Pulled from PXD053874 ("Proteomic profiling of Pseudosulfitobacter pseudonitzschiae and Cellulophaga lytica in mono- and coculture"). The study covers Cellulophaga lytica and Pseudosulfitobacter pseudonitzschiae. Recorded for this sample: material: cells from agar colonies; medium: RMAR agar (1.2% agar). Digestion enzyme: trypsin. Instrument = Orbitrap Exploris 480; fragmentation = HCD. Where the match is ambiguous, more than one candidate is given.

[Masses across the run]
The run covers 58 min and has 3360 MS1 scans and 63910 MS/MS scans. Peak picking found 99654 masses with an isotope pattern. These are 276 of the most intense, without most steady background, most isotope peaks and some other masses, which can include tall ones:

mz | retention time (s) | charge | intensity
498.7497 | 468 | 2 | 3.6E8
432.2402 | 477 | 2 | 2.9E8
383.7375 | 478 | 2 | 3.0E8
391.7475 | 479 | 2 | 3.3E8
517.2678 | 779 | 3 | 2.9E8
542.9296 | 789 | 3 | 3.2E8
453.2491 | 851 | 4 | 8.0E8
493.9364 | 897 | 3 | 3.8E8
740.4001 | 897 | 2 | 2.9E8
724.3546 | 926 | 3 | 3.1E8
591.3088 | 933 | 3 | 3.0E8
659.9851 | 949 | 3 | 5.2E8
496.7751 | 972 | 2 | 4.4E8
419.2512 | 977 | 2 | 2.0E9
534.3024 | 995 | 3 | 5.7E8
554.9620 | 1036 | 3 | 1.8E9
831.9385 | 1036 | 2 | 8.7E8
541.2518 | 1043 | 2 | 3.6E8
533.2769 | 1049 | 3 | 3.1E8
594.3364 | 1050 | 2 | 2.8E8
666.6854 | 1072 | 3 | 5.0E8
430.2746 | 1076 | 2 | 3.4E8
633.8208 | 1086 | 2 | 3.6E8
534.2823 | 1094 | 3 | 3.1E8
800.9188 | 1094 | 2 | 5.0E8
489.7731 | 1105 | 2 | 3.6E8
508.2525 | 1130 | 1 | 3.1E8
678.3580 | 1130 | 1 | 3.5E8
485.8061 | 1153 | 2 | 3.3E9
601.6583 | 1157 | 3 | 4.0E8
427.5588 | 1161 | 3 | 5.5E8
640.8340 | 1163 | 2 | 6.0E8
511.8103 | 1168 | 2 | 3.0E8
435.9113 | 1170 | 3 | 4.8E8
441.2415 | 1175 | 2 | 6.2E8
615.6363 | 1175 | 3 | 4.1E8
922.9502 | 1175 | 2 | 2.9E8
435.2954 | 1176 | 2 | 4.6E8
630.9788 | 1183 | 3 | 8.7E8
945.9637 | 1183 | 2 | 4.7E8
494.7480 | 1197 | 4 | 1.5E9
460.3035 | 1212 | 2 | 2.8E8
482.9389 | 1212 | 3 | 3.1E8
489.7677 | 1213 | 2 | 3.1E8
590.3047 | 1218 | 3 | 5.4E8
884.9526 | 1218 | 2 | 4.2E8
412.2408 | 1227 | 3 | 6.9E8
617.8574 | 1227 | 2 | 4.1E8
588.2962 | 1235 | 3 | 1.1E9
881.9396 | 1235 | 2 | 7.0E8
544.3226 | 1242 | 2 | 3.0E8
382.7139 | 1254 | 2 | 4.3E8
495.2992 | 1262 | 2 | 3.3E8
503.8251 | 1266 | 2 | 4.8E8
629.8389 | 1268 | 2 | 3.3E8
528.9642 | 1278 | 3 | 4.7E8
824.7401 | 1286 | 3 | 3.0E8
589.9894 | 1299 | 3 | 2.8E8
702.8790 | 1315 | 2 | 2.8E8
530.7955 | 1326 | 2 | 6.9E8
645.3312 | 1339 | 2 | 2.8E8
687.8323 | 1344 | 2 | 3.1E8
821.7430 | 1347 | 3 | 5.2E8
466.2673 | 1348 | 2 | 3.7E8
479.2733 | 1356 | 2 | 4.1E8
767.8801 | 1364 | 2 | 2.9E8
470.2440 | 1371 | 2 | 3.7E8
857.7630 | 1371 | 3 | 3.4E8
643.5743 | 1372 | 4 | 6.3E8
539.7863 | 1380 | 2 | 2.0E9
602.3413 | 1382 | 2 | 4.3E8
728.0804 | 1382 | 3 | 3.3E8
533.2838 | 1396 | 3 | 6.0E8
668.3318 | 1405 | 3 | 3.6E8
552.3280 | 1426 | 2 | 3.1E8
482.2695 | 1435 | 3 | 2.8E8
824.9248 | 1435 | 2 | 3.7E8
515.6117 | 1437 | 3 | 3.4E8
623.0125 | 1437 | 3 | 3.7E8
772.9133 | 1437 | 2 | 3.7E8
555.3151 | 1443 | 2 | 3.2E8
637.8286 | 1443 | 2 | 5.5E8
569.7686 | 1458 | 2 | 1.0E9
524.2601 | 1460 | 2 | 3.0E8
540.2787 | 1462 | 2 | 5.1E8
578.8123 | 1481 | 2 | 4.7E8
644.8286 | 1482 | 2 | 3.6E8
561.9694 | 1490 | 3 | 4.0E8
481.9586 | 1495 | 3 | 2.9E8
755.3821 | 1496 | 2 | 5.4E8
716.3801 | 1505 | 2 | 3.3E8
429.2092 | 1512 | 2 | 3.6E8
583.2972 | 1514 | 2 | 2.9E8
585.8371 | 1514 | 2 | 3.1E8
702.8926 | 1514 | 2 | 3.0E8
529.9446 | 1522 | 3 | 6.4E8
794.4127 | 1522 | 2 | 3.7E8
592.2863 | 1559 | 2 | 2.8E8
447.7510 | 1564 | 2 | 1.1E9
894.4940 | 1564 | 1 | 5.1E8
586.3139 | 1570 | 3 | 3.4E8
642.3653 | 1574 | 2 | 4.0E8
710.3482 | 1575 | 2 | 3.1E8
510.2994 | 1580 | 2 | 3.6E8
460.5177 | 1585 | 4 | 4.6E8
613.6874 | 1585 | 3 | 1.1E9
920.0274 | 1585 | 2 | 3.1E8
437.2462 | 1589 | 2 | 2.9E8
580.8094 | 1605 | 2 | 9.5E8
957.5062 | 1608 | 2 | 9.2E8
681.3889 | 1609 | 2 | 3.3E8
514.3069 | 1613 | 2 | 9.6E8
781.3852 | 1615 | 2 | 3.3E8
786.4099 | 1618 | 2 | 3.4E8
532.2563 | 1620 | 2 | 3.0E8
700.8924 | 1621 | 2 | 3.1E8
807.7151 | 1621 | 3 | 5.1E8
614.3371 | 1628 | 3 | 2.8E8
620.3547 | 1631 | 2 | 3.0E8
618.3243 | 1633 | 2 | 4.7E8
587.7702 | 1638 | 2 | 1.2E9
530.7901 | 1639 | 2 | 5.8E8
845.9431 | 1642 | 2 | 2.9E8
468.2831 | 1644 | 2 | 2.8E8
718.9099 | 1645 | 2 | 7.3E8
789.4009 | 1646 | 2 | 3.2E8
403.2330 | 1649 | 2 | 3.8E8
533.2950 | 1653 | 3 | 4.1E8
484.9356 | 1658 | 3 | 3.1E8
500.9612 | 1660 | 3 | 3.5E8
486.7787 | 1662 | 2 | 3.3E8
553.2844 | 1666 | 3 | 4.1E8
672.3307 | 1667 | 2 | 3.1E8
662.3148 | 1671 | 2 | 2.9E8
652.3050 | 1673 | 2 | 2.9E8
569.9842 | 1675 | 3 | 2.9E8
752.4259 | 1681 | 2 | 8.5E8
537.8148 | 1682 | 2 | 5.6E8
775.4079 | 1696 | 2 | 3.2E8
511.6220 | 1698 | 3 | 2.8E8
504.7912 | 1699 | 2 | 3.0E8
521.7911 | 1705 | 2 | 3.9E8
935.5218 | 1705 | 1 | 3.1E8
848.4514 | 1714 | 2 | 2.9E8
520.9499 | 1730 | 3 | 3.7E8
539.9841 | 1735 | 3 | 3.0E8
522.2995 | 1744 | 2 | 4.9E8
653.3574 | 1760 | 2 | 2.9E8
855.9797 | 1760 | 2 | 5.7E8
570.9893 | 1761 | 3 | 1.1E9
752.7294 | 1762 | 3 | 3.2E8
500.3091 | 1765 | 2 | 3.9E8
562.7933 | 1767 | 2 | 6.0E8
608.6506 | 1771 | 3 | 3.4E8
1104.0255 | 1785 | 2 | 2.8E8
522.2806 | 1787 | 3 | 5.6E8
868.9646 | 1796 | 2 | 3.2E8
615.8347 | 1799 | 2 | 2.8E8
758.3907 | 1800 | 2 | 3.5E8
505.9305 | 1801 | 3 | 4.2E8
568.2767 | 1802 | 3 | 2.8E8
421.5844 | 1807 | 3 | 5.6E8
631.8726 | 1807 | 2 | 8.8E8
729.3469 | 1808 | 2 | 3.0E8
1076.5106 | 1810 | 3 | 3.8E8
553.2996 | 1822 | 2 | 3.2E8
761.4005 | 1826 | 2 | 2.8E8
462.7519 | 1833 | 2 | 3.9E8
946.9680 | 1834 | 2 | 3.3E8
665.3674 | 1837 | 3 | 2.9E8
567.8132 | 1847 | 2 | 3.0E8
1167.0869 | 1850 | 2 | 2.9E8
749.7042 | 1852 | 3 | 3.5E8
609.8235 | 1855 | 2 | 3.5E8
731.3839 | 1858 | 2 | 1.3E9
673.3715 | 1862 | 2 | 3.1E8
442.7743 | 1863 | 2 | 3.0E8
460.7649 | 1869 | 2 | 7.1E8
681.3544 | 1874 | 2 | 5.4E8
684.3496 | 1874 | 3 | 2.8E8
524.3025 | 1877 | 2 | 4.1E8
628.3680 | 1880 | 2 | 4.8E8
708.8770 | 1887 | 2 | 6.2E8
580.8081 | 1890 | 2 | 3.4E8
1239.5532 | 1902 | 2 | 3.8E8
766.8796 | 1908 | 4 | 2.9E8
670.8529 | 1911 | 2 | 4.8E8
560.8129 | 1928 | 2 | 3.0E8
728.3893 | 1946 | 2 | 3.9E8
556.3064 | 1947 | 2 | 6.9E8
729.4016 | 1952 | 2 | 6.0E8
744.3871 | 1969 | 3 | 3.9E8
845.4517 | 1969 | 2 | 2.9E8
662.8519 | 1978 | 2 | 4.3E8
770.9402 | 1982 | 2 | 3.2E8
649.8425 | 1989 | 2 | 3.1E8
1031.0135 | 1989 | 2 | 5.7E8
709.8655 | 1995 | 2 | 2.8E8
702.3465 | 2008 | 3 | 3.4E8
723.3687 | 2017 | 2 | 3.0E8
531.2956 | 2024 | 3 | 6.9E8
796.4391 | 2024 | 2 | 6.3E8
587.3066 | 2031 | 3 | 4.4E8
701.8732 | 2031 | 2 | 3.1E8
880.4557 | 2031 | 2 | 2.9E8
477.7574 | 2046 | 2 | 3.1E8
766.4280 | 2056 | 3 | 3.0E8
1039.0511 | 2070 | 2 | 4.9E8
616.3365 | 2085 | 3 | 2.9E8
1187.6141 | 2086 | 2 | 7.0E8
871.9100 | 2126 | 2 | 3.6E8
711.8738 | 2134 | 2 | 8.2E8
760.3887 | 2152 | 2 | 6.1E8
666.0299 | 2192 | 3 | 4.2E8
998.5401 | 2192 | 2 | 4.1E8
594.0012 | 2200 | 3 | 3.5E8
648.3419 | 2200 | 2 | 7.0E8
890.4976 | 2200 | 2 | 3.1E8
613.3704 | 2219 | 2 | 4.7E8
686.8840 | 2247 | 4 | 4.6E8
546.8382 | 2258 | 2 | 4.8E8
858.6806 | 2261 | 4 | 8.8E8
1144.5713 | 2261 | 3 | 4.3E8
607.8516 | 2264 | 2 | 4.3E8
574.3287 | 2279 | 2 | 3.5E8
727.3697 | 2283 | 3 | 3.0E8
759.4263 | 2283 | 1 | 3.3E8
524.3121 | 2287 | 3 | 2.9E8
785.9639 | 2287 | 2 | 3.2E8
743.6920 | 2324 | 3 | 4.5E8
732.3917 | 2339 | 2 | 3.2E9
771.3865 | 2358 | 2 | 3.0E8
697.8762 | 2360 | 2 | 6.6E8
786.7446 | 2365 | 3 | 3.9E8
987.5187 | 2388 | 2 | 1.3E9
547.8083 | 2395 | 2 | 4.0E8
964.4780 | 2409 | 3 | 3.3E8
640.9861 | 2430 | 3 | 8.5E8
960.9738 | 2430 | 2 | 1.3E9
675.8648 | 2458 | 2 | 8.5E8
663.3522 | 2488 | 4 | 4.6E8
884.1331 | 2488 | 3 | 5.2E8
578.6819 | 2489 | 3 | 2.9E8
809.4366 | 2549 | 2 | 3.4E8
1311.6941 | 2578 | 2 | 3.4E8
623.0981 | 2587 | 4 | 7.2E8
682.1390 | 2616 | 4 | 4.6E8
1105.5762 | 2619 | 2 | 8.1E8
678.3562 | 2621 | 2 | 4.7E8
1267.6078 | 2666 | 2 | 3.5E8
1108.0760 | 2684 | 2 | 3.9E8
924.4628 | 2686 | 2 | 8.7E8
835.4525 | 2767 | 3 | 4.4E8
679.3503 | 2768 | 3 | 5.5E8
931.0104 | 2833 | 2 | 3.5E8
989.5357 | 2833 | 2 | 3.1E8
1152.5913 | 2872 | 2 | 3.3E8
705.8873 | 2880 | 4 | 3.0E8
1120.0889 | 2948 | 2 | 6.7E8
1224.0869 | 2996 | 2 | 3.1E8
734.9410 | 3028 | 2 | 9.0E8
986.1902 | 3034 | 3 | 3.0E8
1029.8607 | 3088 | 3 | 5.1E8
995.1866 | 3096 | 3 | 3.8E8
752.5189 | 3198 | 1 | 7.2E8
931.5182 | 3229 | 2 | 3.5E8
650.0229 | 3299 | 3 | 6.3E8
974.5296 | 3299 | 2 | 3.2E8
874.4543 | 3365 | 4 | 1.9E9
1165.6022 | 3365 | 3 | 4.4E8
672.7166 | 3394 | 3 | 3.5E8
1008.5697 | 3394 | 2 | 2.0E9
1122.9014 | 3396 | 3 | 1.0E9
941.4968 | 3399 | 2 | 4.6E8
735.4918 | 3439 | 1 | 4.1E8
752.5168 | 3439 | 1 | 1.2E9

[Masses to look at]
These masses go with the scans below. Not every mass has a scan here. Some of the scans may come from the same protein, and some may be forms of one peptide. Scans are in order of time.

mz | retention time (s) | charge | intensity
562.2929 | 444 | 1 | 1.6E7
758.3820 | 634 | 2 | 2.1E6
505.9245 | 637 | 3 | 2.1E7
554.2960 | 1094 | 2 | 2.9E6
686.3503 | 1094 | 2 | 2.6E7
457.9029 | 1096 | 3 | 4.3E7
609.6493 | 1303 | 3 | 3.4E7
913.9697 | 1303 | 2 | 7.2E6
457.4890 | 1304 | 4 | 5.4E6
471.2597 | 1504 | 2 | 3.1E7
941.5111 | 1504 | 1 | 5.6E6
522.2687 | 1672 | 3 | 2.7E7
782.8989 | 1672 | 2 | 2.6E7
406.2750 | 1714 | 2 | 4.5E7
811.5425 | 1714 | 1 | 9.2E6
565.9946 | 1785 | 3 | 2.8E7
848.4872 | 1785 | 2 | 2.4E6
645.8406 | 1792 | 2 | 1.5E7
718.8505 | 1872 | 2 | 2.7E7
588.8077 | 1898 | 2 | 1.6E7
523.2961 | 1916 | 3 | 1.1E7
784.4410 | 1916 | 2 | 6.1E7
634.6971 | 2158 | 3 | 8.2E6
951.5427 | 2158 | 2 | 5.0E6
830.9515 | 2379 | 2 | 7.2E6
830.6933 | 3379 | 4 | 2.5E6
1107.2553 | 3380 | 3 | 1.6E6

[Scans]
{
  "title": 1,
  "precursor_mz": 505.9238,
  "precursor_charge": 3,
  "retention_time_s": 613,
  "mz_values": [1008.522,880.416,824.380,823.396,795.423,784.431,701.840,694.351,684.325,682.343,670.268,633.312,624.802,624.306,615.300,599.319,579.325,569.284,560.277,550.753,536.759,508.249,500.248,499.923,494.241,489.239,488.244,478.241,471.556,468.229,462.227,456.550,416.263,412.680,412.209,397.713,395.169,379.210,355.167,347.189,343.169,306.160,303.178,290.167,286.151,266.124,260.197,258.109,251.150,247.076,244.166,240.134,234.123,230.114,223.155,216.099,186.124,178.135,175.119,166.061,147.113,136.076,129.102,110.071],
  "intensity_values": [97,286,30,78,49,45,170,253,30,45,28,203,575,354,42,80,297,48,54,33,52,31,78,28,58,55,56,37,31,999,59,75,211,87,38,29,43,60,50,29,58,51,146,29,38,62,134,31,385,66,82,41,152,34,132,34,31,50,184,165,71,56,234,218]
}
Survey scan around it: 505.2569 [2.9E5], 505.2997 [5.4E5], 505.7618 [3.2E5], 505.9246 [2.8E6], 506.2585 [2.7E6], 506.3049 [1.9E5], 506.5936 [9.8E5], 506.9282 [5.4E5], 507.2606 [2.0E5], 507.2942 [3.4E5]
Peak assignments:
y1 175.119
y2 303.178
y3 416.263
y4 579.325
y4(2+) 290.167
y5 694.351
y6 823.396
y7 880.416
y8 1008.522
y9(2+) 569.284
y10(2+) 633.312
y11(2+) 701.840
y11(3+) 468.229
b2 251.150
b3 379.210
b4 508.249
b6(2+) 347.189
b9(2+) 550.753
y2-NH3 286.151
y9-H2O(2+) 560.277
y10-H2O(2+) 624.306
y10-NH3(2+) 624.802
a2 223.155
prec-H2O(3+) 499.923
prec-NH3(3+) 500.248
int KG 186.124
int QE-CO 230.114
int QE 258.109
int HQ 266.124
int HQE 395.169
imm. H 110.071
imm. Y 136.076
Assignment: LHQEKGEDYIQR [0.99]
From: Band 7 protein (Celly_2960, F0RCP5)

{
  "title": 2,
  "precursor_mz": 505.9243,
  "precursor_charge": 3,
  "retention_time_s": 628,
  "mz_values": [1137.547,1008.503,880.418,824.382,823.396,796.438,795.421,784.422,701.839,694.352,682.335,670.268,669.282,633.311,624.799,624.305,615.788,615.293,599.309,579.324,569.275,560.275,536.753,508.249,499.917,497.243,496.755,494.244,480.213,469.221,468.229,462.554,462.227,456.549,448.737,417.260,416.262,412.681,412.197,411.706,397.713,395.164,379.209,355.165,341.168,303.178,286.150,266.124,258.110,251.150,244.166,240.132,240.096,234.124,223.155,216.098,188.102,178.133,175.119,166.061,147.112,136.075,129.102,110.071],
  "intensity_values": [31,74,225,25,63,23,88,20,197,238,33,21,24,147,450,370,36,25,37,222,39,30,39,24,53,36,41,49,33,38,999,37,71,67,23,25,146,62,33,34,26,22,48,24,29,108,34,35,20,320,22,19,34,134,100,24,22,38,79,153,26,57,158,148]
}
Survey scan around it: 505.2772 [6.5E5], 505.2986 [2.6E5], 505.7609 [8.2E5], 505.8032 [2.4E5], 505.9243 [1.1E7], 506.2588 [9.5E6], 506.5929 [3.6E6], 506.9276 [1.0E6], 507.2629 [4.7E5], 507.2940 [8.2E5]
Same precursor as scan 1 and at about the same time. Shared peaks include that scan's y5, y6, y7, y8, y9(2+), y10(2+), y11(2+) and y11(3+).
Peak assignments:
y1 175.119
y2 303.178
y3 416.262
y4 579.324
y5 694.352
y6 823.396
y6(2+) 412.197
y7 880.418
y8 1008.503
y9 1137.547
y9(2+) 569.275
y10(2+) 633.311
y11(2+) 701.839
y11(3+) 468.229
b2 251.150
b3 379.209
b4 508.249
b7(2+) 411.706
b8(2+) 469.221
y2-NH3 286.150
y9-H2O(2+) 560.275
y10-H2O(2+) 624.305
y10-NH3(2+) 624.799
a2 223.155
prec-H2O(3+) 499.917
int QE-H2O 240.096
int QE 258.110
int HQ 266.124
int HQE 395.164
imm. H 110.071
imm. Y 136.075
Assignment: LHQEKGEDYIQR [0.99]
From: Band 7 protein (Celly_2960, F0RCP5)

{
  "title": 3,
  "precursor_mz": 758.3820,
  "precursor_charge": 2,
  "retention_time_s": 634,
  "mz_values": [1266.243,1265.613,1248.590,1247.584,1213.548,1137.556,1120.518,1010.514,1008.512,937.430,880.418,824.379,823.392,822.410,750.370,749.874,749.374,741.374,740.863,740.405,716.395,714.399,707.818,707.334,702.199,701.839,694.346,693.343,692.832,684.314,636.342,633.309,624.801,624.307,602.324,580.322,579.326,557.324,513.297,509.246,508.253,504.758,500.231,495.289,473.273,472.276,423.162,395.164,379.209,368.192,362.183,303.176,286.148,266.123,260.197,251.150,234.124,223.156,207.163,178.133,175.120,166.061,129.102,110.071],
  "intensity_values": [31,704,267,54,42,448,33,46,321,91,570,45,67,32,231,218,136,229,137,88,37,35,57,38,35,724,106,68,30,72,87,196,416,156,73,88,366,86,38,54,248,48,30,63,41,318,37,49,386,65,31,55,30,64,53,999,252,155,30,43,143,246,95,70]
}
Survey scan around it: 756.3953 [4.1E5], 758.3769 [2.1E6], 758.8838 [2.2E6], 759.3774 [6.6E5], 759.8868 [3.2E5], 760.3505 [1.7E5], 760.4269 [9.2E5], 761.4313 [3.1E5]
Same neutral mass as scan 1, in a different charge state and at about the same time. The peaks in common include scan 1's y2, y4, y5, y6, y7, y8, y10(2+) and y11(2+).
Peak assignments:
y1 175.120
y2 303.176
y4 579.326
y5 694.346
y6 823.392
y7 880.418
y8 1008.512
y8(2+) 504.758
y9 1137.556
y10 1265.613
y10(2+) 633.309
y11(2+) 701.839
b2 251.150
b3 379.209
b4 508.253
b5 636.342
b7 822.410
b8 937.430
y2-NH3 286.148
y9-NH3 1120.518
y10-NH3 1248.590
y10-H2O(2+) 624.307
y10-NH3(2+) 624.801
y11-H2O(2+) 692.832
b3-NH3 362.183
a2 223.156
prec-H2O(2+) 749.374
prec-NH3(2+) 749.874
int HQ 266.123
imm. H 110.071
prec-NH3(2+) isotope 750.370
Assignment: LHQEKGEDYIQR [0.99]
From: Band 7 protein (Celly_2960, F0RCP5)

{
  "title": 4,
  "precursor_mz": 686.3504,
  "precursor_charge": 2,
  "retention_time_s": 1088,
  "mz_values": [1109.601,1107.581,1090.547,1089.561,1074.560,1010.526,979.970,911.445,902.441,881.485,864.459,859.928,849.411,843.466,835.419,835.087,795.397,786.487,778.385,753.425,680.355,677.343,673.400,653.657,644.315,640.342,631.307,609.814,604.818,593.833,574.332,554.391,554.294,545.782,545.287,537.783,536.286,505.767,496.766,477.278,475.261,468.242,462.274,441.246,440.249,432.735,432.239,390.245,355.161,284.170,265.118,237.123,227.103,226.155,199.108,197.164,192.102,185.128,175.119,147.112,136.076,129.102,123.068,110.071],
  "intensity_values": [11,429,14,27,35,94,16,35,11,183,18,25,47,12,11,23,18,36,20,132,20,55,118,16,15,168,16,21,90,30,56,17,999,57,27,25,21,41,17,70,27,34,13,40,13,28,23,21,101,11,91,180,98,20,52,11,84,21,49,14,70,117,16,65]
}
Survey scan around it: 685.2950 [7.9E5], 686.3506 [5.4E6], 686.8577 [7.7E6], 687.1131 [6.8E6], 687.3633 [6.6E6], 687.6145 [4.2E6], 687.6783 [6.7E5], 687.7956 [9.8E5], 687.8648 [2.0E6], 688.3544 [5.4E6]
Peak assignments:
y1 175.119
y3 390.245
y4 477.278
y5 640.342
y6 753.425
y7 881.485
y7(2+) 441.246
y8 1010.526
y8(2+) 505.767
y9 1107.581
y9(2+) 554.294
y10(2+) 604.818
b2 265.118
y7-NH3 864.459
y7-H2O(2+) 432.239
y7-NH3(2+) 432.735
y8-H2O(2+) 496.766
y9-H2O 1089.561
y9-NH3 1090.547
y9-H2O(2+) 545.287
y9-NH3(2+) 545.782
a2 237.123
prec-H2O(2+) 677.343
int TP 199.108
int PE 227.103
int PEQ 355.161
int PEQLY 631.307
imm. Y 136.076
Assignment: YTPEQLYSSKR [0.99]
From: Band 7 protein (Celly_2960, F0RCP5)

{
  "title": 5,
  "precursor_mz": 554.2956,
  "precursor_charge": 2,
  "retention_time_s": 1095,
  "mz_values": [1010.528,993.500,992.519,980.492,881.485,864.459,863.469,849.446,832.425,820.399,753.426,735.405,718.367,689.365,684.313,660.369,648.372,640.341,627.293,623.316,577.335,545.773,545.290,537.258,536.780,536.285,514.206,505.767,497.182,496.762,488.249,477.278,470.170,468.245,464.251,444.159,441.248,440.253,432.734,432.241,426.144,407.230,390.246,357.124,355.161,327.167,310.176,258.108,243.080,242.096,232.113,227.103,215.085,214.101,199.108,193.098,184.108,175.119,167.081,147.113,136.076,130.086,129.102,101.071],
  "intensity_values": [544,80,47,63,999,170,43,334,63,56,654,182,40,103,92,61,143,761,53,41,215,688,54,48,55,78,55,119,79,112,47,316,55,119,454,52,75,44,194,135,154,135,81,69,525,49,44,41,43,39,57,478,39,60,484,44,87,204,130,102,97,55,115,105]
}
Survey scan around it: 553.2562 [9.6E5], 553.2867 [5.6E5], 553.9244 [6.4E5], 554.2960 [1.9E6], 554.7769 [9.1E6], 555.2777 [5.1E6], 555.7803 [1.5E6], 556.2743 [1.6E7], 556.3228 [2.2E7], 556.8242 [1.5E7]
Compared with scan 4, the neutral mass is about 264.11 Da lighter. The two peak together, so the shorter may have broken off the longer in the ion source. The peaks in common include that scan's y3, y4, y5, y6, y7, y7(2+), y8 and y8(2+).
Peak assignments:
y1 175.119
y3 390.246
y4 477.278
y5 640.341
y6 753.426
y7 881.485
y7(2+) 441.248
y8 1010.528
y8(2+) 505.767
b2 227.103
b3 355.161
b4 468.245
y5-NH3 623.316
y7-H2O 863.469
y7-NH3 864.459
y7-H2O(2+) 432.241
y7-NH3(2+) 432.734
y8-H2O 992.519
y8-NH3 993.500
y8-H2O(2+) 496.762
a2 199.108
a3 327.167
a4 440.253
prec-H2O(2+) 545.290
int EQ 258.108
imm. Q 101.071
imm. Y 136.076
Assignment: PEQLYSSKR [0.99]
From: Band 7 protein (Celly_2960, F0RCP5)

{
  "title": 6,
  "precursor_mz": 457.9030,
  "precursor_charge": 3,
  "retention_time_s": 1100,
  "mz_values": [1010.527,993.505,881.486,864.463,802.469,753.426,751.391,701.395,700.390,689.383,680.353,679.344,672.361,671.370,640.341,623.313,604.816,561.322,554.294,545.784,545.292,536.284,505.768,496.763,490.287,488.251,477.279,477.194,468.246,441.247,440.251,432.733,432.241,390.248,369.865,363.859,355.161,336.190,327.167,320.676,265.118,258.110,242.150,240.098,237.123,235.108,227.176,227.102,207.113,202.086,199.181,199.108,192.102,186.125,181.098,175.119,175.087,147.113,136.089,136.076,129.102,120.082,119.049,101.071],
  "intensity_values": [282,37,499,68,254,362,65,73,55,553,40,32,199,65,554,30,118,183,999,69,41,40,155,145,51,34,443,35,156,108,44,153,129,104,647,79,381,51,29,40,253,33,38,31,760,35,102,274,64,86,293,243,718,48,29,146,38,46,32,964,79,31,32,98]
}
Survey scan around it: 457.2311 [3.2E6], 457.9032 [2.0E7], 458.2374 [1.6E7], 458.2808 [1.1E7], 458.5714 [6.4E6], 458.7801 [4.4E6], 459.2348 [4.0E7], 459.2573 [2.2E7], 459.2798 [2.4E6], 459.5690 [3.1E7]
Same neutral mass as scan 4, at another charge and at about the same time. The peaks in common include that scan's y5, y6, y7, y7(2+), y8, y8(2+), y9(2+) and y10(2+).
Peak assignments:
y1 175.119
y3 390.248
y4 477.279
y5 640.341
y5(2+) 320.676
y6 753.426
y7 881.486
y7(2+) 441.247
y8 1010.527
y8(2+) 505.768
y9(2+) 554.294
y9(3+) 369.865
y10(2+) 604.816
b2 265.118
y5-NH3 623.313
y7-NH3 864.463
y7-H2O(2+) 432.241
y7-NH3(2+) 432.733
y8-NH3 993.505
y8-H2O(2+) 496.763
y9-H2O(2+) 545.292
y9-NH3(2+) 545.784
a2 237.123
int TP-H2O 181.098
int TP 199.108
int PE 227.102
int EQ-H2O 240.098
int QL 242.150
int EQ 258.110
int PEQ 355.161
int PEQL 468.246
imm. Q 101.071
imm. Y 136.076
Assignment: YTPEQLYSSKR [0.99]
From: Band 7 protein (Celly_2960, F0RCP5)
Probable second peptide in the scan: ILQATLEK/2 at m/z 458.28, with y1 147.113, b2 227.176, y4 490.287, y5 561.322, y6 689.383, y7 802.469

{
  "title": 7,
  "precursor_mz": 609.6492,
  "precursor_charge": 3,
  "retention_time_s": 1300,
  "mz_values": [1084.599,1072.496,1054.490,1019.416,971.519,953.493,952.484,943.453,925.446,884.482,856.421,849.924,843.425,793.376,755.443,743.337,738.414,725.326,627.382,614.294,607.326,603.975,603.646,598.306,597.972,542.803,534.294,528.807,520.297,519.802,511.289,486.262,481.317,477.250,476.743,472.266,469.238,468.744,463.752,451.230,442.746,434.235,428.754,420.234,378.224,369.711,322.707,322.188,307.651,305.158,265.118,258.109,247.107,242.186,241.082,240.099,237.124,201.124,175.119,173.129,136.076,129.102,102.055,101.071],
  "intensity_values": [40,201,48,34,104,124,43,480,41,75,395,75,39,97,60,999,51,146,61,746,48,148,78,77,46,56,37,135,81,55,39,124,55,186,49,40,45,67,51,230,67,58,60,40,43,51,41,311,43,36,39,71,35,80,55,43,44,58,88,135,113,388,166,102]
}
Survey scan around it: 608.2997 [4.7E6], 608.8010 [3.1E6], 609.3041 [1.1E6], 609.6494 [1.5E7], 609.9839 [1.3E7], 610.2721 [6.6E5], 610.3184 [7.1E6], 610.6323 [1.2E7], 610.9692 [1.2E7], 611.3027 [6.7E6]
Peak assignments:
y1 175.119
y2 322.188
y3 451.230
y4 614.294
y4(2+) 307.651
y5 743.337
y6 856.421
y7 943.453
y8 1072.496
y12(2+) 793.376
y13(2+) 849.924
b2 242.186
b5 627.382
b6 755.443
b6(2+) 378.224
b7 884.482
b7(2+) 442.746
b8 971.519
b8(2+) 486.262
b9 1084.599
b9(2+) 542.803
b10(2+) 607.326
y2-NH3 305.158
y5-H2O 725.326
y7-H2O 925.446
y8-H2O 1054.490
b4-NH3 481.317
b6-NH3 738.414
b6-NH3(2+) 369.711
b7-NH3(2+) 434.235
b9-NH3(2+) 534.294
prec-H2O(3+) 603.646
prec-NH3(3+) 603.975
int SL-CO 173.129
int SL 201.124
int QE-H2O 240.099
int QE 258.109
imm. Q 101.071
imm. E 102.055
imm. Y 136.076
Assignment: KLKQEQESLEYEFR [0.99]
From: Band 7 protein (Celly_2960, F0RCP5)

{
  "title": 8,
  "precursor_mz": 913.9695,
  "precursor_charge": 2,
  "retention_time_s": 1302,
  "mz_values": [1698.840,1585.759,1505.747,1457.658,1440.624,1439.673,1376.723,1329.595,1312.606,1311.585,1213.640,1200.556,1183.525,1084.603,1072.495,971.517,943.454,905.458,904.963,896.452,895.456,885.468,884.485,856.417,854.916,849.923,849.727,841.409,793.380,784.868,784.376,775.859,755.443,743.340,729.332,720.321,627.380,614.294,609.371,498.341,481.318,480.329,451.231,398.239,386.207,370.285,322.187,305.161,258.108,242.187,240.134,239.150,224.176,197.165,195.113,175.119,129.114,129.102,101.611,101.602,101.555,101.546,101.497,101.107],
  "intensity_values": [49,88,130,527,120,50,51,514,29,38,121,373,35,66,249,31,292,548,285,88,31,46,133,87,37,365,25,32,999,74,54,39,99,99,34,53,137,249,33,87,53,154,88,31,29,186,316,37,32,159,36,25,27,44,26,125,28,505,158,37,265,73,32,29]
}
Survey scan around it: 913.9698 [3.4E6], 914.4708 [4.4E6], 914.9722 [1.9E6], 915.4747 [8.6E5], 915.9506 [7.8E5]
The same neutral mass as scan 7, at another charge and at about the same time. Shared peaks include scan 7's y3, y4, y5, y6, y7, y8, y12(2+) and y13(2+).
Peak assignments:
y1 175.119
y2 322.187
y3 451.231
y4 614.294
y5 743.340
y6 856.417
y7 943.454
y8 1072.495
y9 1200.556
y10 1329.595
y11 1457.658
y11(2+) 729.332
y12 1585.759
y12(2+) 793.380
y13 1698.840
y13(2+) 849.923
b2 242.187
b3 370.285
b4 498.341
b5 627.380
b6 755.443
b7 884.485
b8 971.517
b9 1084.603
b10 1213.640
b12 1505.747
y2-NH3 305.161
y9-NH3 1183.525
y10-H2O 1311.585
y11-NH3 1440.624
y11-H2O(2+) 720.321
y12-H2O(2+) 784.376
y12-NH3(2+) 784.868
y13-NH3(2+) 841.409
b2-H2O 224.176
b4-H2O 480.329
b4-NH3 481.318
b5-H2O 609.371
a1 101.107
prec-H2O(2+) 904.963
prec-NH3(2+) 905.458
int QE 258.108
int KQE 386.207
imm. R 129.114
Assignment: KLKQEQESLEYEFR [0.99]
From: Band 7 protein (Celly_2960, F0RCP5)

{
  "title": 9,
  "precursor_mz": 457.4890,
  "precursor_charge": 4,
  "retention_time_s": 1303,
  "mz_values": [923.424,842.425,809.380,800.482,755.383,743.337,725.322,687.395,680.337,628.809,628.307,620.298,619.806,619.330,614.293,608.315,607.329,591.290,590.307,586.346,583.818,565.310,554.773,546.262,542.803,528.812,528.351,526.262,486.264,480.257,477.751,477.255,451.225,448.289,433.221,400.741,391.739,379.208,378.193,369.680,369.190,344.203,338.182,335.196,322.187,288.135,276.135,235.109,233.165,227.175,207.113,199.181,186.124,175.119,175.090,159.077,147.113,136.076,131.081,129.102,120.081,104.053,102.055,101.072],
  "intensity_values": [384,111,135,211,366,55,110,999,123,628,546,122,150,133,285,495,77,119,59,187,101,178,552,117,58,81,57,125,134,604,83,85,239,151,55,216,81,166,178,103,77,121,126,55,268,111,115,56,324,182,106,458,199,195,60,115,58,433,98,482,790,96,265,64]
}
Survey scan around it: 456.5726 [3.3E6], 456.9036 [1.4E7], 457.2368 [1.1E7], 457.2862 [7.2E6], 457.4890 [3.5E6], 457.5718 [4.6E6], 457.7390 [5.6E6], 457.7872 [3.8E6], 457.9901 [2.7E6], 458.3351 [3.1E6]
The same neutral mass as scan 7, at another charge and at about the same time. The peaks in common include scan 7's b8(2+), b9(2+), b10(2+), y1, y2, y3, y4 and y5.
Peak assignments:
y1 175.119
y2 322.187
y3 451.225
y4 614.293
y5 743.337
b8(2+) 486.264
b9(2+) 542.803
b10(2+) 607.329
y3-H2O 433.221
y5-H2O 725.322
b8-H2O(2+) 477.255
b8-NH3(2+) 477.751
b11-NH3(2+) 680.337
imm. Q 101.072
imm. E 102.055
imm. F 120.081
imm. Y 136.076
Assignment: KLKQEQESLEYEFR [0.90]
From: Band 7 protein (Celly_2960, F0RCP5)

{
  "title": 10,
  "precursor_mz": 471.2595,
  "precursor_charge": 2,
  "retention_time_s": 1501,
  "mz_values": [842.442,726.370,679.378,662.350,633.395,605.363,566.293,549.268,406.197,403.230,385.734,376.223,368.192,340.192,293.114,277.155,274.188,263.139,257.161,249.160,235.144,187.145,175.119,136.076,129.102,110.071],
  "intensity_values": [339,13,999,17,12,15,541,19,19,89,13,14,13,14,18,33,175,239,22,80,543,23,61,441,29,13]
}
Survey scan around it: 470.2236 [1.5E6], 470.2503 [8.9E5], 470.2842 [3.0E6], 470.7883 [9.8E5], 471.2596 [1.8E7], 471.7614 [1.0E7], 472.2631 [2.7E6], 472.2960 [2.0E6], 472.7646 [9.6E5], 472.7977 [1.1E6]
Peak assignments:
y1 175.119
y2 274.188
y3 403.230
y4 566.293
y5 679.378
y5(2+) 340.192
y6 842.442
b2 263.139
b3 376.223
y2-NH3 257.161
y4-NH3 549.268
y5-NH3 662.350
a2 235.144
int YI-CO 249.160
int YI 277.155
int YE 293.114
int IYE 406.197
imm. Y 136.076
Assignment: VYIYEVR [0.99]
From: Band 7 protein (Celly_2960, F0RCP5)

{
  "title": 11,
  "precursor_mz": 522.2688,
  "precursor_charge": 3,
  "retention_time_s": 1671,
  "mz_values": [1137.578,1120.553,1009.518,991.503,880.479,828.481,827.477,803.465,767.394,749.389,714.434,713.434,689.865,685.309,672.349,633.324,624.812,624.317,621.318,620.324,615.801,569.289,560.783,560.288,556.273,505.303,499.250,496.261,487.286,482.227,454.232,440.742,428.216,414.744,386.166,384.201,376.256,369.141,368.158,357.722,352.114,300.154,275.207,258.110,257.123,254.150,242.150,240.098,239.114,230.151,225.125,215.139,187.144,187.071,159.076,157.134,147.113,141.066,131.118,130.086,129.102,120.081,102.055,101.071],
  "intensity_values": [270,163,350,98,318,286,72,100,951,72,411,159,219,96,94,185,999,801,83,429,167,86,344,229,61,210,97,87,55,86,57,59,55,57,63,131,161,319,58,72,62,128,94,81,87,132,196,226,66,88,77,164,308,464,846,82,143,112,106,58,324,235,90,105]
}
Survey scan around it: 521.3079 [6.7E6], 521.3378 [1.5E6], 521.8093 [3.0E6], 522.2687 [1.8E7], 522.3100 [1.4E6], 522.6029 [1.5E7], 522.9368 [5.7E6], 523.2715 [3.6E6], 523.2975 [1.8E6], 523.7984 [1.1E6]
Peak assignments:
y1 147.113
y2 275.207
y3 376.256
y4 505.303
y5 620.324
y6 767.394
y6(2+) 384.201
y7 880.479
y7(2+) 440.742
y8 1009.518
y9 1137.578
y9(2+) 569.289
y10(2+) 633.324
y11(2+) 689.865
b2 187.071
b3 300.154
b4 428.216
b5 556.273
b6 685.309
y1-H2O 129.102
y1-NH3 130.086
y4-H2O 487.286
y6-H2O 749.389
y8-H2O 991.503
y8-H2O(2+) 496.261
y9-NH3 1120.553
y9-H2O(2+) 560.288
y9-NH3(2+) 560.783
y10-H2O(2+) 624.317
y10-NH3(2+) 624.812
a2 159.076
int TK 230.151
int QE-H2O 240.098
int IQ 242.150
int QQ 257.123
int QE 258.110
int QQE-H2O 368.158
int QQE 386.166
int IQQE 499.250
imm. Q 101.071
imm. E 102.055
imm. F 120.081
Assignment: DAIQQEIFDETKK [0.99]
From: Band 7 protein (Celly_2960, F0RCP5)

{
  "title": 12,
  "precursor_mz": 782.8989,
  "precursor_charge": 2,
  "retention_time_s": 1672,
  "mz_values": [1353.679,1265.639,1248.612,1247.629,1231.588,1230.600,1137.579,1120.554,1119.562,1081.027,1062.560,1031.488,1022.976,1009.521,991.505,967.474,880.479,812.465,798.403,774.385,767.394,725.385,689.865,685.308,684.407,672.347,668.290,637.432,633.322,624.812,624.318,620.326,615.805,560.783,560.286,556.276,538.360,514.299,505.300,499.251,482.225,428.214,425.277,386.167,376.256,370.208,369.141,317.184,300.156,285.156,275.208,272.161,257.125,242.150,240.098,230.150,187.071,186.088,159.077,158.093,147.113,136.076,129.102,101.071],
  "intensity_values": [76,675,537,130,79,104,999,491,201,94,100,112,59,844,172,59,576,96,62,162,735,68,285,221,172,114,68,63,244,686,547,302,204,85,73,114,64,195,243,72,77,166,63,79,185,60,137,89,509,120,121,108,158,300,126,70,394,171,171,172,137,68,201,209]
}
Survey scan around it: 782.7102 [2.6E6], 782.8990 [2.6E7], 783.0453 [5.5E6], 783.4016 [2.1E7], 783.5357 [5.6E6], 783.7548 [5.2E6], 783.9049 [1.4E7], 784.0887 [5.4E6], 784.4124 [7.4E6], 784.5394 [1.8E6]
The same neutral mass as scan 11, in a different charge state and at about the same time. Recurring here: scan 11's y4, y5, y6, y7, y8, y9, y10(2+) and y11(2+).
Peak assignments:
y1 147.113
y2 275.208
y3 376.256
y4 505.300
y5 620.326
y6 767.394
y7 880.479
y8 1009.521
y9 1137.579
y10 1265.639
y10(2+) 633.322
y11(2+) 689.865
y12(2+) 725.385
b2 187.071
b3 300.156
b4 428.214
b5 556.276
b7 798.403
y1-H2O 129.102
y8-H2O 991.505
y9-H2O 1119.562
y9-NH3 1120.554
y9-H2O(2+) 560.286
y9-NH3(2+) 560.783
y10-H2O 1247.629
y10-NH3 1248.612
y10-H2O(2+) 624.318
y10-NH3(2+) 624.812
b6-NH3 668.290
a2 159.077
a3 272.161
prec-NH3(2+) 774.385
int TK 230.150
int IQ 242.150
int QQ 257.125
int IQQ 370.208
int QQE 386.167
int IQQE 499.251
imm. Q 101.071
Assignment: DAIQQEIFDETKK [0.99]
From: Band 7 protein (Celly_2960, F0RCP5)

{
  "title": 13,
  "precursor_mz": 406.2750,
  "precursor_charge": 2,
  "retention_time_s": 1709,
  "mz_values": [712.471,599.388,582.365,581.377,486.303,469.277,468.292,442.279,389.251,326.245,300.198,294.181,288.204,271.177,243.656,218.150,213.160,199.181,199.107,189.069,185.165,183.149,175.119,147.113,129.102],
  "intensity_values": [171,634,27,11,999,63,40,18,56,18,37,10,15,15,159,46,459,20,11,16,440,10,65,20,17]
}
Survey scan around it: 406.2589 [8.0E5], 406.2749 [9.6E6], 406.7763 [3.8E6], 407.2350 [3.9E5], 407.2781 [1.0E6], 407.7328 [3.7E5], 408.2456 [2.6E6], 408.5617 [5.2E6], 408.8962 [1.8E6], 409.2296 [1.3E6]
Peak assignments:
y1 175.119
y2 288.204
y3 389.251
y4 486.303
y4(2+) 243.656
y5 599.388
y5(2+) 300.198
y6 712.471
b2 213.160
b3 326.245
y2-NH3 271.177
y4-H2O 468.292
y4-NH3 469.277
y5-H2O 581.377
y5-NH3 582.365
a2 185.165
int PT 199.107
Assignment: VLLPTIR [0.99]
From: Band 7 protein (Celly_2960, F0RCP5)

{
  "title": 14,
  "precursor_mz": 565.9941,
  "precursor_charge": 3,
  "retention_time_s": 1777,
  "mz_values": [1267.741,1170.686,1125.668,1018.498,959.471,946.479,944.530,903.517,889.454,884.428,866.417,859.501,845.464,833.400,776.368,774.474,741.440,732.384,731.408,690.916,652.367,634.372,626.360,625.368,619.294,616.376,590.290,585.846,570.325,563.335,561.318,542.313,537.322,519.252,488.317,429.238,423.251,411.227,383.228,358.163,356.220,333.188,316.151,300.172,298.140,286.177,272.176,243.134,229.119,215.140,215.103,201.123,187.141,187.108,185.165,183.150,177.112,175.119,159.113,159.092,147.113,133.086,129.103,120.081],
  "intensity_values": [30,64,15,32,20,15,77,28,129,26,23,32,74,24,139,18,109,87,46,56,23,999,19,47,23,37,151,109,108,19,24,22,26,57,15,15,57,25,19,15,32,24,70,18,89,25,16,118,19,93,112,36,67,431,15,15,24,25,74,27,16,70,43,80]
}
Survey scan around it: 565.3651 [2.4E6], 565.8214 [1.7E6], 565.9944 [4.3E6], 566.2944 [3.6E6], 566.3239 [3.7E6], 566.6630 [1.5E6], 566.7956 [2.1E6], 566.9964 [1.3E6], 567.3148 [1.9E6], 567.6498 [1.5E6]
Peak assignments:
y1 147.113
y5 616.376
y6 731.408
y7 859.501
y9(2+) 537.322
y10 1170.686
y10(2+) 585.846
y11 1267.741
y11(2+) 634.372
y12(2+) 690.916
y13(2+) 741.440
b2 215.103
b3 316.151
b4 429.238
y1-H2O 129.103
y11-H2O(2+) 625.368
b3-H2O 298.140
b4-H2O 411.227
a2 187.108
int VT 201.123
int TL 215.140
int IE 243.134
int PPTIKD 652.367
Assignment: DVTLPPTIKDAIERK [0.99]
From: Band 7 protein (Celly_2960, F0RCP5)

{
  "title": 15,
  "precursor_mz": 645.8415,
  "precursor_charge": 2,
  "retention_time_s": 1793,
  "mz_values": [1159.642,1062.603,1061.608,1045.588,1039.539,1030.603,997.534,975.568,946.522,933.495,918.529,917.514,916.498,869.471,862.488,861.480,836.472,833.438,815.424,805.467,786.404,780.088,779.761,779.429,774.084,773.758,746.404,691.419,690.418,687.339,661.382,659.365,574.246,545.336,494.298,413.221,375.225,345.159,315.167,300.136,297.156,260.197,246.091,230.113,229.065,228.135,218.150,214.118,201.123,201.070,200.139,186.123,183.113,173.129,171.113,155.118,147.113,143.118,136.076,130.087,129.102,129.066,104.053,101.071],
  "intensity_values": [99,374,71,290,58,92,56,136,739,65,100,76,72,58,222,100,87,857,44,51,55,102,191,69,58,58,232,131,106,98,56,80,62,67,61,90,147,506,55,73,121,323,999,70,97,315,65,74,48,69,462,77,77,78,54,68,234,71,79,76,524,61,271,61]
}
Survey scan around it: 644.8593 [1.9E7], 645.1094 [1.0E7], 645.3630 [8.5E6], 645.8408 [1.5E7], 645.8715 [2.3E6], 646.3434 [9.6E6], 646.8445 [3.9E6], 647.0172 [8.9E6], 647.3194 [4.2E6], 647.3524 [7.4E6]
Peak assignments:
y1 147.113
y2 260.197
y3 375.225
y5 545.336
y6 659.365
y7 746.404
y8 833.438
y9 946.522
y10 1045.588
y11 1159.642
b2 246.091
b3 345.159
y1-H2O 129.102
y1-NH3 130.087
y8-H2O 815.424
b2-NH3 229.065
int GL-CO 143.118
int GL 171.113
int LS-CO 173.129
int LS-H2O 183.113
int NV-CO 186.123
int LS 201.123
int NV 214.118
imm. M 104.053
Assignment: MNVLSSNGLDIK [0.99]
From: Band 7 protein (Celly_2960, F0RCP5)

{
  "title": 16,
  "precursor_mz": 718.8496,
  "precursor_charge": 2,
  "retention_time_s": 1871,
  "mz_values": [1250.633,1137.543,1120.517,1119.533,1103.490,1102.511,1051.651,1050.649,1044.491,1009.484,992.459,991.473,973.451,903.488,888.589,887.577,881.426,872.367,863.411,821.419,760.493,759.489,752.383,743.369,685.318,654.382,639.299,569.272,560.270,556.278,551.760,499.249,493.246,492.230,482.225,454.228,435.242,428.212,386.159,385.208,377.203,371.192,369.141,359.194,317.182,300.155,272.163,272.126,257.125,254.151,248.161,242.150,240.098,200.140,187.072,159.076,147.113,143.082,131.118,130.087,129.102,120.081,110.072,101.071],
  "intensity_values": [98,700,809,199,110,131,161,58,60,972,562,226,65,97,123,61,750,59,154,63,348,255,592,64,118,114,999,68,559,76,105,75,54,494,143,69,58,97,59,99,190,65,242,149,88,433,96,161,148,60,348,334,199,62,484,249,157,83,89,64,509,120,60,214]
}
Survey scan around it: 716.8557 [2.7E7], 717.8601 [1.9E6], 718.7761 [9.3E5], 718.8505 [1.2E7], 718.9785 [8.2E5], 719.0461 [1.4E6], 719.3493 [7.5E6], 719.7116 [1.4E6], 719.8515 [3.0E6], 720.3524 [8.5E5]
Relative to scan 12, this peptide measures about 128.10 Da lighter. Shared peaks include scan 12's b2, b3, b4, b5 and y1. Shifted by that mass: that scan's y3 to 248.161 (y2 here), y4 to 377.203 (y3 here), y5 to 492.230 (y4 here), y6 to 639.299 (y5 here), y7 to 752.383 (y6 here).
Peak assignments:
y1 147.113
y2 248.161
y3 377.203
y4 492.230
y5 639.299
y6 752.383
y7 881.426
y8 1009.484
y9 1137.543
y9(2+) 569.272
y10 1250.633
b2 187.072
b3 300.155
b4 428.212
b5 556.278
b6 685.318
y1-H2O 129.102
y1-NH3 130.087
y3-H2O 359.194
y7-H2O 863.411
y8-H2O 991.473
y8-NH3 992.459
y9-H2O 1119.533
y9-NH3 1120.517
y9-H2O(2+) 560.270
a2 159.076
a3 272.163
int IQ 242.150
int QQ 257.125
int QEI 371.192
int IQQE 499.249
imm. Q 101.071
imm. F 120.081
Assignment: DAIQQEIFDETK [0.99]
From: Band 7 protein (Celly_2960, F0RCP5)

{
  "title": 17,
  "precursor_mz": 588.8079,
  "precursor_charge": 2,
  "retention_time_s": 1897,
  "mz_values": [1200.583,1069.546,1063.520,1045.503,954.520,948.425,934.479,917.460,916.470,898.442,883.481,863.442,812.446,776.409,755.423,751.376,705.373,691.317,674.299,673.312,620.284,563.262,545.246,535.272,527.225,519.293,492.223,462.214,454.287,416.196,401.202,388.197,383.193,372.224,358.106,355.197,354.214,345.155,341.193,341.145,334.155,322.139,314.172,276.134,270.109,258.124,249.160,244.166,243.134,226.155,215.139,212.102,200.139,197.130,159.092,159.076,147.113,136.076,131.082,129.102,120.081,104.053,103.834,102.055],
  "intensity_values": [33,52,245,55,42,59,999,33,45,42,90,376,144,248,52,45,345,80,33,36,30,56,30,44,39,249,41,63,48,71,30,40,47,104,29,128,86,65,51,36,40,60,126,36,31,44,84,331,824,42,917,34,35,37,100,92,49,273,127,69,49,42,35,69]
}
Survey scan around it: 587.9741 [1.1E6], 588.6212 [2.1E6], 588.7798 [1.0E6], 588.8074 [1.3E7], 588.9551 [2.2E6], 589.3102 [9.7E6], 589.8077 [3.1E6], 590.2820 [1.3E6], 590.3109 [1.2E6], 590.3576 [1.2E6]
Peak assignments:
y1 147.113
y2 244.166
y3 372.224
y4 519.293
y5 705.373
y6 776.409
y7 863.442
y8 934.479
y9 1063.520
b2 243.134
b3 314.172
b4 401.202
y1-H2O 129.102
y2-H2O 226.155
y3-H2O 354.214
y3-NH3 355.197
y8-H2O 916.470
y8-NH3 917.460
y9-H2O 1045.503
b4-H2O 383.193
a2 215.139
int AW 258.124
int FQ 276.134
int WF 334.155
int SAW 345.155
int ASAW 416.196
int WFQ 462.214
int SAWF 492.223
imm. E 102.055
imm. F 120.081
imm. W 159.092
Assignment: LEASAWFQPK [0.99]
From: Band 7 protein (Celly_2960, F0RCP5)
Probable second peptide in the scan: SAYIEMDAAGGMIIGHK/3 at m/z 588.62, with b2 159.076, b3 322.139, y3 341.193, y7 755.423, y8 812.446, y9 883.481, y10 954.520, y11 1069.546, y12 1200.583

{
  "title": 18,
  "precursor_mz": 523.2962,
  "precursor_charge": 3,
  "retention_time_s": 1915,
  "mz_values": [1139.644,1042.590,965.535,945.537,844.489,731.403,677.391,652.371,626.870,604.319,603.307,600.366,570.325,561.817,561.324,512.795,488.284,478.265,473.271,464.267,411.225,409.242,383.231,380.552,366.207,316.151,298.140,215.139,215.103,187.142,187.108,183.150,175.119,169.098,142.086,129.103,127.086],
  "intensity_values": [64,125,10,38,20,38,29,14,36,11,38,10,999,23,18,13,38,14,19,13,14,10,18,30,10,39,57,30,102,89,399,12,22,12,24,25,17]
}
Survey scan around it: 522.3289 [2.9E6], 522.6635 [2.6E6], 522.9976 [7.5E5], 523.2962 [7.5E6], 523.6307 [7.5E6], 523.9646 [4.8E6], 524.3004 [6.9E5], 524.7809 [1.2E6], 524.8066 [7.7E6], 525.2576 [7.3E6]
Compared with scan 14, the neutral mass is about 128.09 Da lighter. Recurring here: scan 14's b2 and b3. Shifted by that mass, divided by the ion's charge: scan 14's y5 to 488.284 (y4 here), y6 to 603.307 (y5 here), y7 to 731.403 (y6 here), y9(2+) to 473.271 (y8(2+) here), y10 to 1042.590 (y9 here).
Peak assignments:
y1 175.119
y4 488.284
y5 603.307
y6 731.403
y6(2+) 366.207
y7 844.489
y8 945.537
y8(2+) 473.271
y9 1042.590
y10 1139.644
y10(2+) 570.325
y11(2+) 626.870
y12(2+) 677.391
b2 215.103
b3 316.151
y8-H2O(2+) 464.267
y9-H2O(2+) 512.795
y10-H2O(2+) 561.324
y10-NH3(2+) 561.817
b3-H2O 298.140
b4-H2O 411.225
a2 187.108
int TL 215.139
int TLPP 409.242
int PPTIKD 652.371
Assignment: DVTLPPTIKDAIER [0.99]
From: Band 7 protein (Celly_2960, F0RCP5)

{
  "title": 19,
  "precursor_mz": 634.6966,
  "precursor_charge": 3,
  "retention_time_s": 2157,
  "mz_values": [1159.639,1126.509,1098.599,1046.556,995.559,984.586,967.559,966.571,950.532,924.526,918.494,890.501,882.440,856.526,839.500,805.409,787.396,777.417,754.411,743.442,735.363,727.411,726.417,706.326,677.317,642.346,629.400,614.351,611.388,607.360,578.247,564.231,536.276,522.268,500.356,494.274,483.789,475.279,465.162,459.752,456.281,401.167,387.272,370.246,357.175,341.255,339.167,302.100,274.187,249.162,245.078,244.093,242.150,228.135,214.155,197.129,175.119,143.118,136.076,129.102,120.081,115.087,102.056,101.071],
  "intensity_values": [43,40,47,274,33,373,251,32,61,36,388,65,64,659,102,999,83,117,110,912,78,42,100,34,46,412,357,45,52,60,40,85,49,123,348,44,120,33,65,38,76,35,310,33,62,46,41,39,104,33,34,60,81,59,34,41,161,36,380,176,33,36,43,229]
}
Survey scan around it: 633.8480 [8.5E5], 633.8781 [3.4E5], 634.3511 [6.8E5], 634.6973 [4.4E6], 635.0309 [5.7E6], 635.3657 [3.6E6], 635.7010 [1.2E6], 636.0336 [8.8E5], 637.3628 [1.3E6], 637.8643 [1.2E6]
Peak assignments:
y1 175.119
y2 274.187
y3 387.272
y4 500.356
y5 629.400
y6 743.442
y7 856.526
y8 984.586
b3 341.255
b4 456.281
b6 642.346
b7 805.409
b8 918.494
b8(2+) 459.752
b9 1046.556
b10 1159.639
y3-NH3 370.246
y5-H2O 611.388
y6-NH3 726.417
y7-NH3 839.500
y8-H2O 966.571
y8-NH3 967.559
y8-H2O(2+) 483.789
b7-H2O 787.396
a6 614.351
a7 777.417
a8 890.501
int IQ-CO 214.155
int LN 228.135
int IQ 242.150
int NE 244.093
int DGE 302.100
int LNE-H2O 339.167
int LNE 357.175
int VDGE 401.167
int DGEY 465.162
imm. Q 101.071
imm. E 102.056
imm. Y 136.076
Assignment: KIVDGEYIQLNEILVR [0.99]
From: Band 7 protein (Celly_2960, F0RCP5)

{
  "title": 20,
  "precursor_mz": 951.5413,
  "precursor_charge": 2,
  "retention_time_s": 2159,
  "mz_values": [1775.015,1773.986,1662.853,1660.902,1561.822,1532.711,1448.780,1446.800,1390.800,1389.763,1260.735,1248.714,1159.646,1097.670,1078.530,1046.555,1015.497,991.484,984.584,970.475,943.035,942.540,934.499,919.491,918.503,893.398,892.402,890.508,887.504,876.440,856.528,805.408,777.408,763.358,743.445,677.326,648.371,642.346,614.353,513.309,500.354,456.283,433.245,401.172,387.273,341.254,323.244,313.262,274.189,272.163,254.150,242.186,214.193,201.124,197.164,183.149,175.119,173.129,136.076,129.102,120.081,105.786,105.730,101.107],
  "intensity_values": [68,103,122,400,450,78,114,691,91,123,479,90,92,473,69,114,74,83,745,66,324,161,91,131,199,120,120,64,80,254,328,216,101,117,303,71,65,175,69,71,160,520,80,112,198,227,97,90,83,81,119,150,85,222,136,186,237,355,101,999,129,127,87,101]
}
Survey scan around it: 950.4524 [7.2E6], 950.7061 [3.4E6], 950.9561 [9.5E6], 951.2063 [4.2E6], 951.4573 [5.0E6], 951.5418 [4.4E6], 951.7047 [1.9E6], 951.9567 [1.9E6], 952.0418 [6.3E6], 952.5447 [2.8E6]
Same neutral mass as scan 19, in a different charge state and at about the same time. Recurring here: that scan's b10, y1, y2, y3, y4, y6, y7 and y8.
Peak assignments:
y1 175.119
y2 274.189
y3 387.273
y4 500.354
y6 743.445
y7 856.528
y8 984.584
y9 1097.670
y10 1260.735
y11 1389.763
y12 1446.800
y13 1561.822
y14 1660.902
y15 1773.986
y15(2+) 887.504
b2 242.186
b3 341.254
b4 456.283
b5 513.309
b6 642.346
b7 805.408
b8 918.503
b9 1046.555
b10 1159.646
b3-H2O 323.244
a1 101.107
a2 214.193
a3 313.262
a6 614.353
prec-H2O(2+) 942.540
prec-NH3(2+) 943.035
imm. Y 136.076
Assignment: KIVDGEYIQLNEILVR [0.99]
From: Band 7 protein (Celly_2960, F0RCP5)

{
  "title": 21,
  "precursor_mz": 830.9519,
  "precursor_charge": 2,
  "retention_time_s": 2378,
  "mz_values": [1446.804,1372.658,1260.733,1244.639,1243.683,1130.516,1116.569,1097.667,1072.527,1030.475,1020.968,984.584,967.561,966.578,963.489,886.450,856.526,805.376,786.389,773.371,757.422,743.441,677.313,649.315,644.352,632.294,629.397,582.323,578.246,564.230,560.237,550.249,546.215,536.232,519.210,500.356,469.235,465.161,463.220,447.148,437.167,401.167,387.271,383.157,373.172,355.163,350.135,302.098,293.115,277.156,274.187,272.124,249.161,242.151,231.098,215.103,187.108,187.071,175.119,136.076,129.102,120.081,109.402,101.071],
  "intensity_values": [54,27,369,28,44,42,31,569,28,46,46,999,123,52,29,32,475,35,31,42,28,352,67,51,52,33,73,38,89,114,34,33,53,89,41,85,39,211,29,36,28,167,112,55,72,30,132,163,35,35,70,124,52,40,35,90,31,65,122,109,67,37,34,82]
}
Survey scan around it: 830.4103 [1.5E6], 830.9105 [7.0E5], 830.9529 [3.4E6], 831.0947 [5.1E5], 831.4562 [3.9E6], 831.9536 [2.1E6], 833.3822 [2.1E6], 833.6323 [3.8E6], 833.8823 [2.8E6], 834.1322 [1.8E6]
Against scan 19, the neutral mass is about 241.18 Da lighter. Recurring here: scan 19's y1, y2, y3, y4, y5, y6, y7 and y8. Shifted by that mass: scan 19's b4 to 215.103 (b2 here), b6 to 401.167 (b4 here), b7 to 564.230 (b5 here), b8 to 677.313 (b6 here), b9 to 805.376 (b7 here).
Peak assignments:
y1 175.119
y2 274.187
y3 387.271
y4 500.356
y5 629.397
y6 743.441
y7 856.526
y8 984.584
y9 1097.667
y10 1260.733
y12 1446.804
b2 215.103
b3 272.124
b4 401.167
b5 564.230
b6 677.313
b7 805.376
y8-H2O 966.578
y8-NH3 967.561
b4-H2O 383.157
b5-H2O 546.215
a2 187.108
a4 373.172
a5 536.232
a6 649.315
int GE 187.071
int IQ 242.151
int YI-CO 249.161
int YI 277.156
int EY 293.115
int DGE 302.098
int GEY 350.135
int GEYI 463.220
int DGEY 465.161
imm. Q 101.071
imm. Y 136.076
Assignment: VDGEYIQLNEILVR [0.99]
From: Band 7 protein (Celly_2960, F0RCP5)

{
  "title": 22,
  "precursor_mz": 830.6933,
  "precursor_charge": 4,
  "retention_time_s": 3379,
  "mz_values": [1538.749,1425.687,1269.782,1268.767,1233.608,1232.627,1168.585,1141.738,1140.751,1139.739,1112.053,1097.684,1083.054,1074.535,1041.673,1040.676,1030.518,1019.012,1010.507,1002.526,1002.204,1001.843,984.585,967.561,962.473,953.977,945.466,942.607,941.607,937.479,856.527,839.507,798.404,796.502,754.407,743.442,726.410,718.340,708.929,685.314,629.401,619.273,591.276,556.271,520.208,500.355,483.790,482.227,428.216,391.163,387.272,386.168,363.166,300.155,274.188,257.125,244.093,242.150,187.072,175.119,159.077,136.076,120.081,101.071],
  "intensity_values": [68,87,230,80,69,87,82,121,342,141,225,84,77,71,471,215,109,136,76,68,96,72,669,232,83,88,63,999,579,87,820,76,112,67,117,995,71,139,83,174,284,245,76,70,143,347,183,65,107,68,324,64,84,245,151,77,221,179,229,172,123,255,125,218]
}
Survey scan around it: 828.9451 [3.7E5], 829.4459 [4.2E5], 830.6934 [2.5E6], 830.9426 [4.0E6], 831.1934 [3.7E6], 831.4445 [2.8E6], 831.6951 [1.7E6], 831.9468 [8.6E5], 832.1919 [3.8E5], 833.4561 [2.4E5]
Against scan 20, the neutral mass is about 1417.68 Da heavier. Recurring here: that scan's y1, y2, y3, y4, y6, y7 and y8.
Peak assignments:
y1 175.119
y2 274.188
y3 387.272
y4 500.355
y5 629.401
y6 743.442
y7 856.527
y8 984.585
b2 187.072
b3 300.155
b4 428.216
b5 556.271
b6 685.314
b7 798.404
b8 945.466
b16(2+) 937.479
b18(2+) 1030.518
b19(2+) 1112.053
b20(2+) 1168.585
b21(2+) 1232.627
y6-NH3 726.410
y7-NH3 839.507
y8-NH3 967.561
y8-H2O(2+) 483.790
a2 159.077
int IQ 242.150
int NE 244.093
int QQ 257.125
int QQE 386.168
imm. Q 101.071
imm. F 120.081
imm. Y 136.076
Assignment: DAIQQEIFDETKKIVDGEYIQLNEILVR [0.99]
From: Band 7 protein (Celly_2960, F0RCP5)

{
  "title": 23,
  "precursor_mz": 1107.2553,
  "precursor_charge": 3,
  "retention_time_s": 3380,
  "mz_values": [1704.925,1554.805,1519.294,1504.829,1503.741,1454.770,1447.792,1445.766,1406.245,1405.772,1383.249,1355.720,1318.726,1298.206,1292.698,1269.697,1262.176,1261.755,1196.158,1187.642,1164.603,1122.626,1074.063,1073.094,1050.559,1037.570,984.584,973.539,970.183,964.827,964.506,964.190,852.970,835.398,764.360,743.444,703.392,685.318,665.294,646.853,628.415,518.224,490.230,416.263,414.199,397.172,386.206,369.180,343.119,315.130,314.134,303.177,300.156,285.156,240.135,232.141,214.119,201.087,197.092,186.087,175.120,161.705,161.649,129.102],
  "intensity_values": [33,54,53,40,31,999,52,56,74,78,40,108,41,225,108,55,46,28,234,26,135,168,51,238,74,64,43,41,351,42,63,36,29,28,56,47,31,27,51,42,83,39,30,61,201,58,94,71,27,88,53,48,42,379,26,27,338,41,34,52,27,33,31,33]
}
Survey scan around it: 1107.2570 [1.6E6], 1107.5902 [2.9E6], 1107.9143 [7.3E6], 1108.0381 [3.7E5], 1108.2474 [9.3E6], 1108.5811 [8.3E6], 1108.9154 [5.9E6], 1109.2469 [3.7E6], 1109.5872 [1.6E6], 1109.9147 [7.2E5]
Same neutral mass as scan 22, in a different charge state and at about the same time. Shared peaks include that scan's b3, b6, y1, y6 and y8.
Peak assignments:
y1 175.120
y6 743.444
y8 984.584
b3 300.156
b6 685.318
Assignment: DAIQQEIFDETKKIVDGEYIQLNEILVR [0.60]
From: Band 7 protein (Celly_2960, F0RCP5), if the peptide is right
Probable second peptide in the scan: VNAEPTDGFFVAQQLAEVIKNGSYDLVIAGR/3 at m/z 1107.91, with b2 214.119, y2 232.141, b3 285.156, y3 303.177, b4 414.199, y4 416.263, y6 628.415, y10 1050.559, y11 1164.603, y12 1292.698, y16 1704.925

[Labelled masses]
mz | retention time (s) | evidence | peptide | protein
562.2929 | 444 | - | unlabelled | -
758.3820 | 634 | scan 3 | LHQEKGEDYIQR | Band 7 protein (F0RCP5)
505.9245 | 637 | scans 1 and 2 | LHQEKGEDYIQR | Band 7 protein (F0RCP5)
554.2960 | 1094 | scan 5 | PEQLYSSKR | Band 7 protein (F0RCP5)
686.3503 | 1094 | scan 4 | YTPEQLYSSKR | Band 7 protein (F0RCP5)
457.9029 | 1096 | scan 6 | YTPEQLYSSKR | Band 7 protein (F0RCP5)
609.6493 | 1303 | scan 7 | KLKQEQESLEYEFR | Band 7 protein (F0RCP5)
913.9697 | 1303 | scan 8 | KLKQEQESLEYEFR | Band 7 protein (F0RCP5)
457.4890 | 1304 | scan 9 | KLKQEQESLEYEFR | Band 7 protein (F0RCP5)
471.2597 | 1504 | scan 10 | VYIYEVR | Band 7 protein (F0RCP5)
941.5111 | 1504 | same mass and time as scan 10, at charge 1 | VYIYEVR | Band 7 protein (F0RCP5)
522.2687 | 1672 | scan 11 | DAIQQEIFDETKK | Band 7 protein (F0RCP5)
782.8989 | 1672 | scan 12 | DAIQQEIFDETKK | Band 7 protein (F0RCP5)
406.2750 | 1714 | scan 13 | VLLPTIR | Band 7 protein (F0RCP5)
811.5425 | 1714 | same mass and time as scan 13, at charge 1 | VLLPTIR | Band 7 protein (F0RCP5)
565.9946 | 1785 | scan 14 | DVTLPPTIKDAIERK | Band 7 protein (F0RCP5)
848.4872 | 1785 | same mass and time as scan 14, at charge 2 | DVTLPPTIKDAIERK | Band 7 protein (F0RCP5)
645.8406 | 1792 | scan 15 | MNVLSSNGLDIK | Band 7 protein (F0RCP5)
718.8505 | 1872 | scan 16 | DAIQQEIFDETK | Band 7 protein (F0RCP5)
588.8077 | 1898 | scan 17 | LEASAWFQPK | Band 7 protein (F0RCP5)
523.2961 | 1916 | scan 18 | DVTLPPTIKDAIER | Band 7 protein (F0RCP5)
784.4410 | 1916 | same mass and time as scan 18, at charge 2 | DVTLPPTIKDAIER | Band 7 protein (F0RCP5)
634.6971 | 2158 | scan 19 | KIVDGEYIQLNEILVR | Band 7 protein (F0RCP5)
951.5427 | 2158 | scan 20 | KIVDGEYIQLNEILVR | Band 7 protein (F0RCP5)
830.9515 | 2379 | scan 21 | VDGEYIQLNEILVR | Band 7 protein (F0RCP5)
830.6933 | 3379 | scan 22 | DAIQQEIFDETKKIVDGEYIQLNEILVR | Band 7 protein (F0RCP5)
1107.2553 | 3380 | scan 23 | DAIQQEIFDETKKIVDGEYIQLNEILVR (uncertain) | Band 7 protein (F0RCP5), if the peptide is right

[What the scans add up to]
- Scans 1, 2, 3, 4, 5, 6, 7, 8, 9, 10, 11, 12, 13, 14, 15, 16, 17, 18, 19, 20, 21 and 22: 15 peptides of Band 7 protein (Celly_2960, F0RCP5). These scans cover residues 65-71, 79-100, 107-125 and 135-201 of its 271 residues. Scan 23 may belong here too.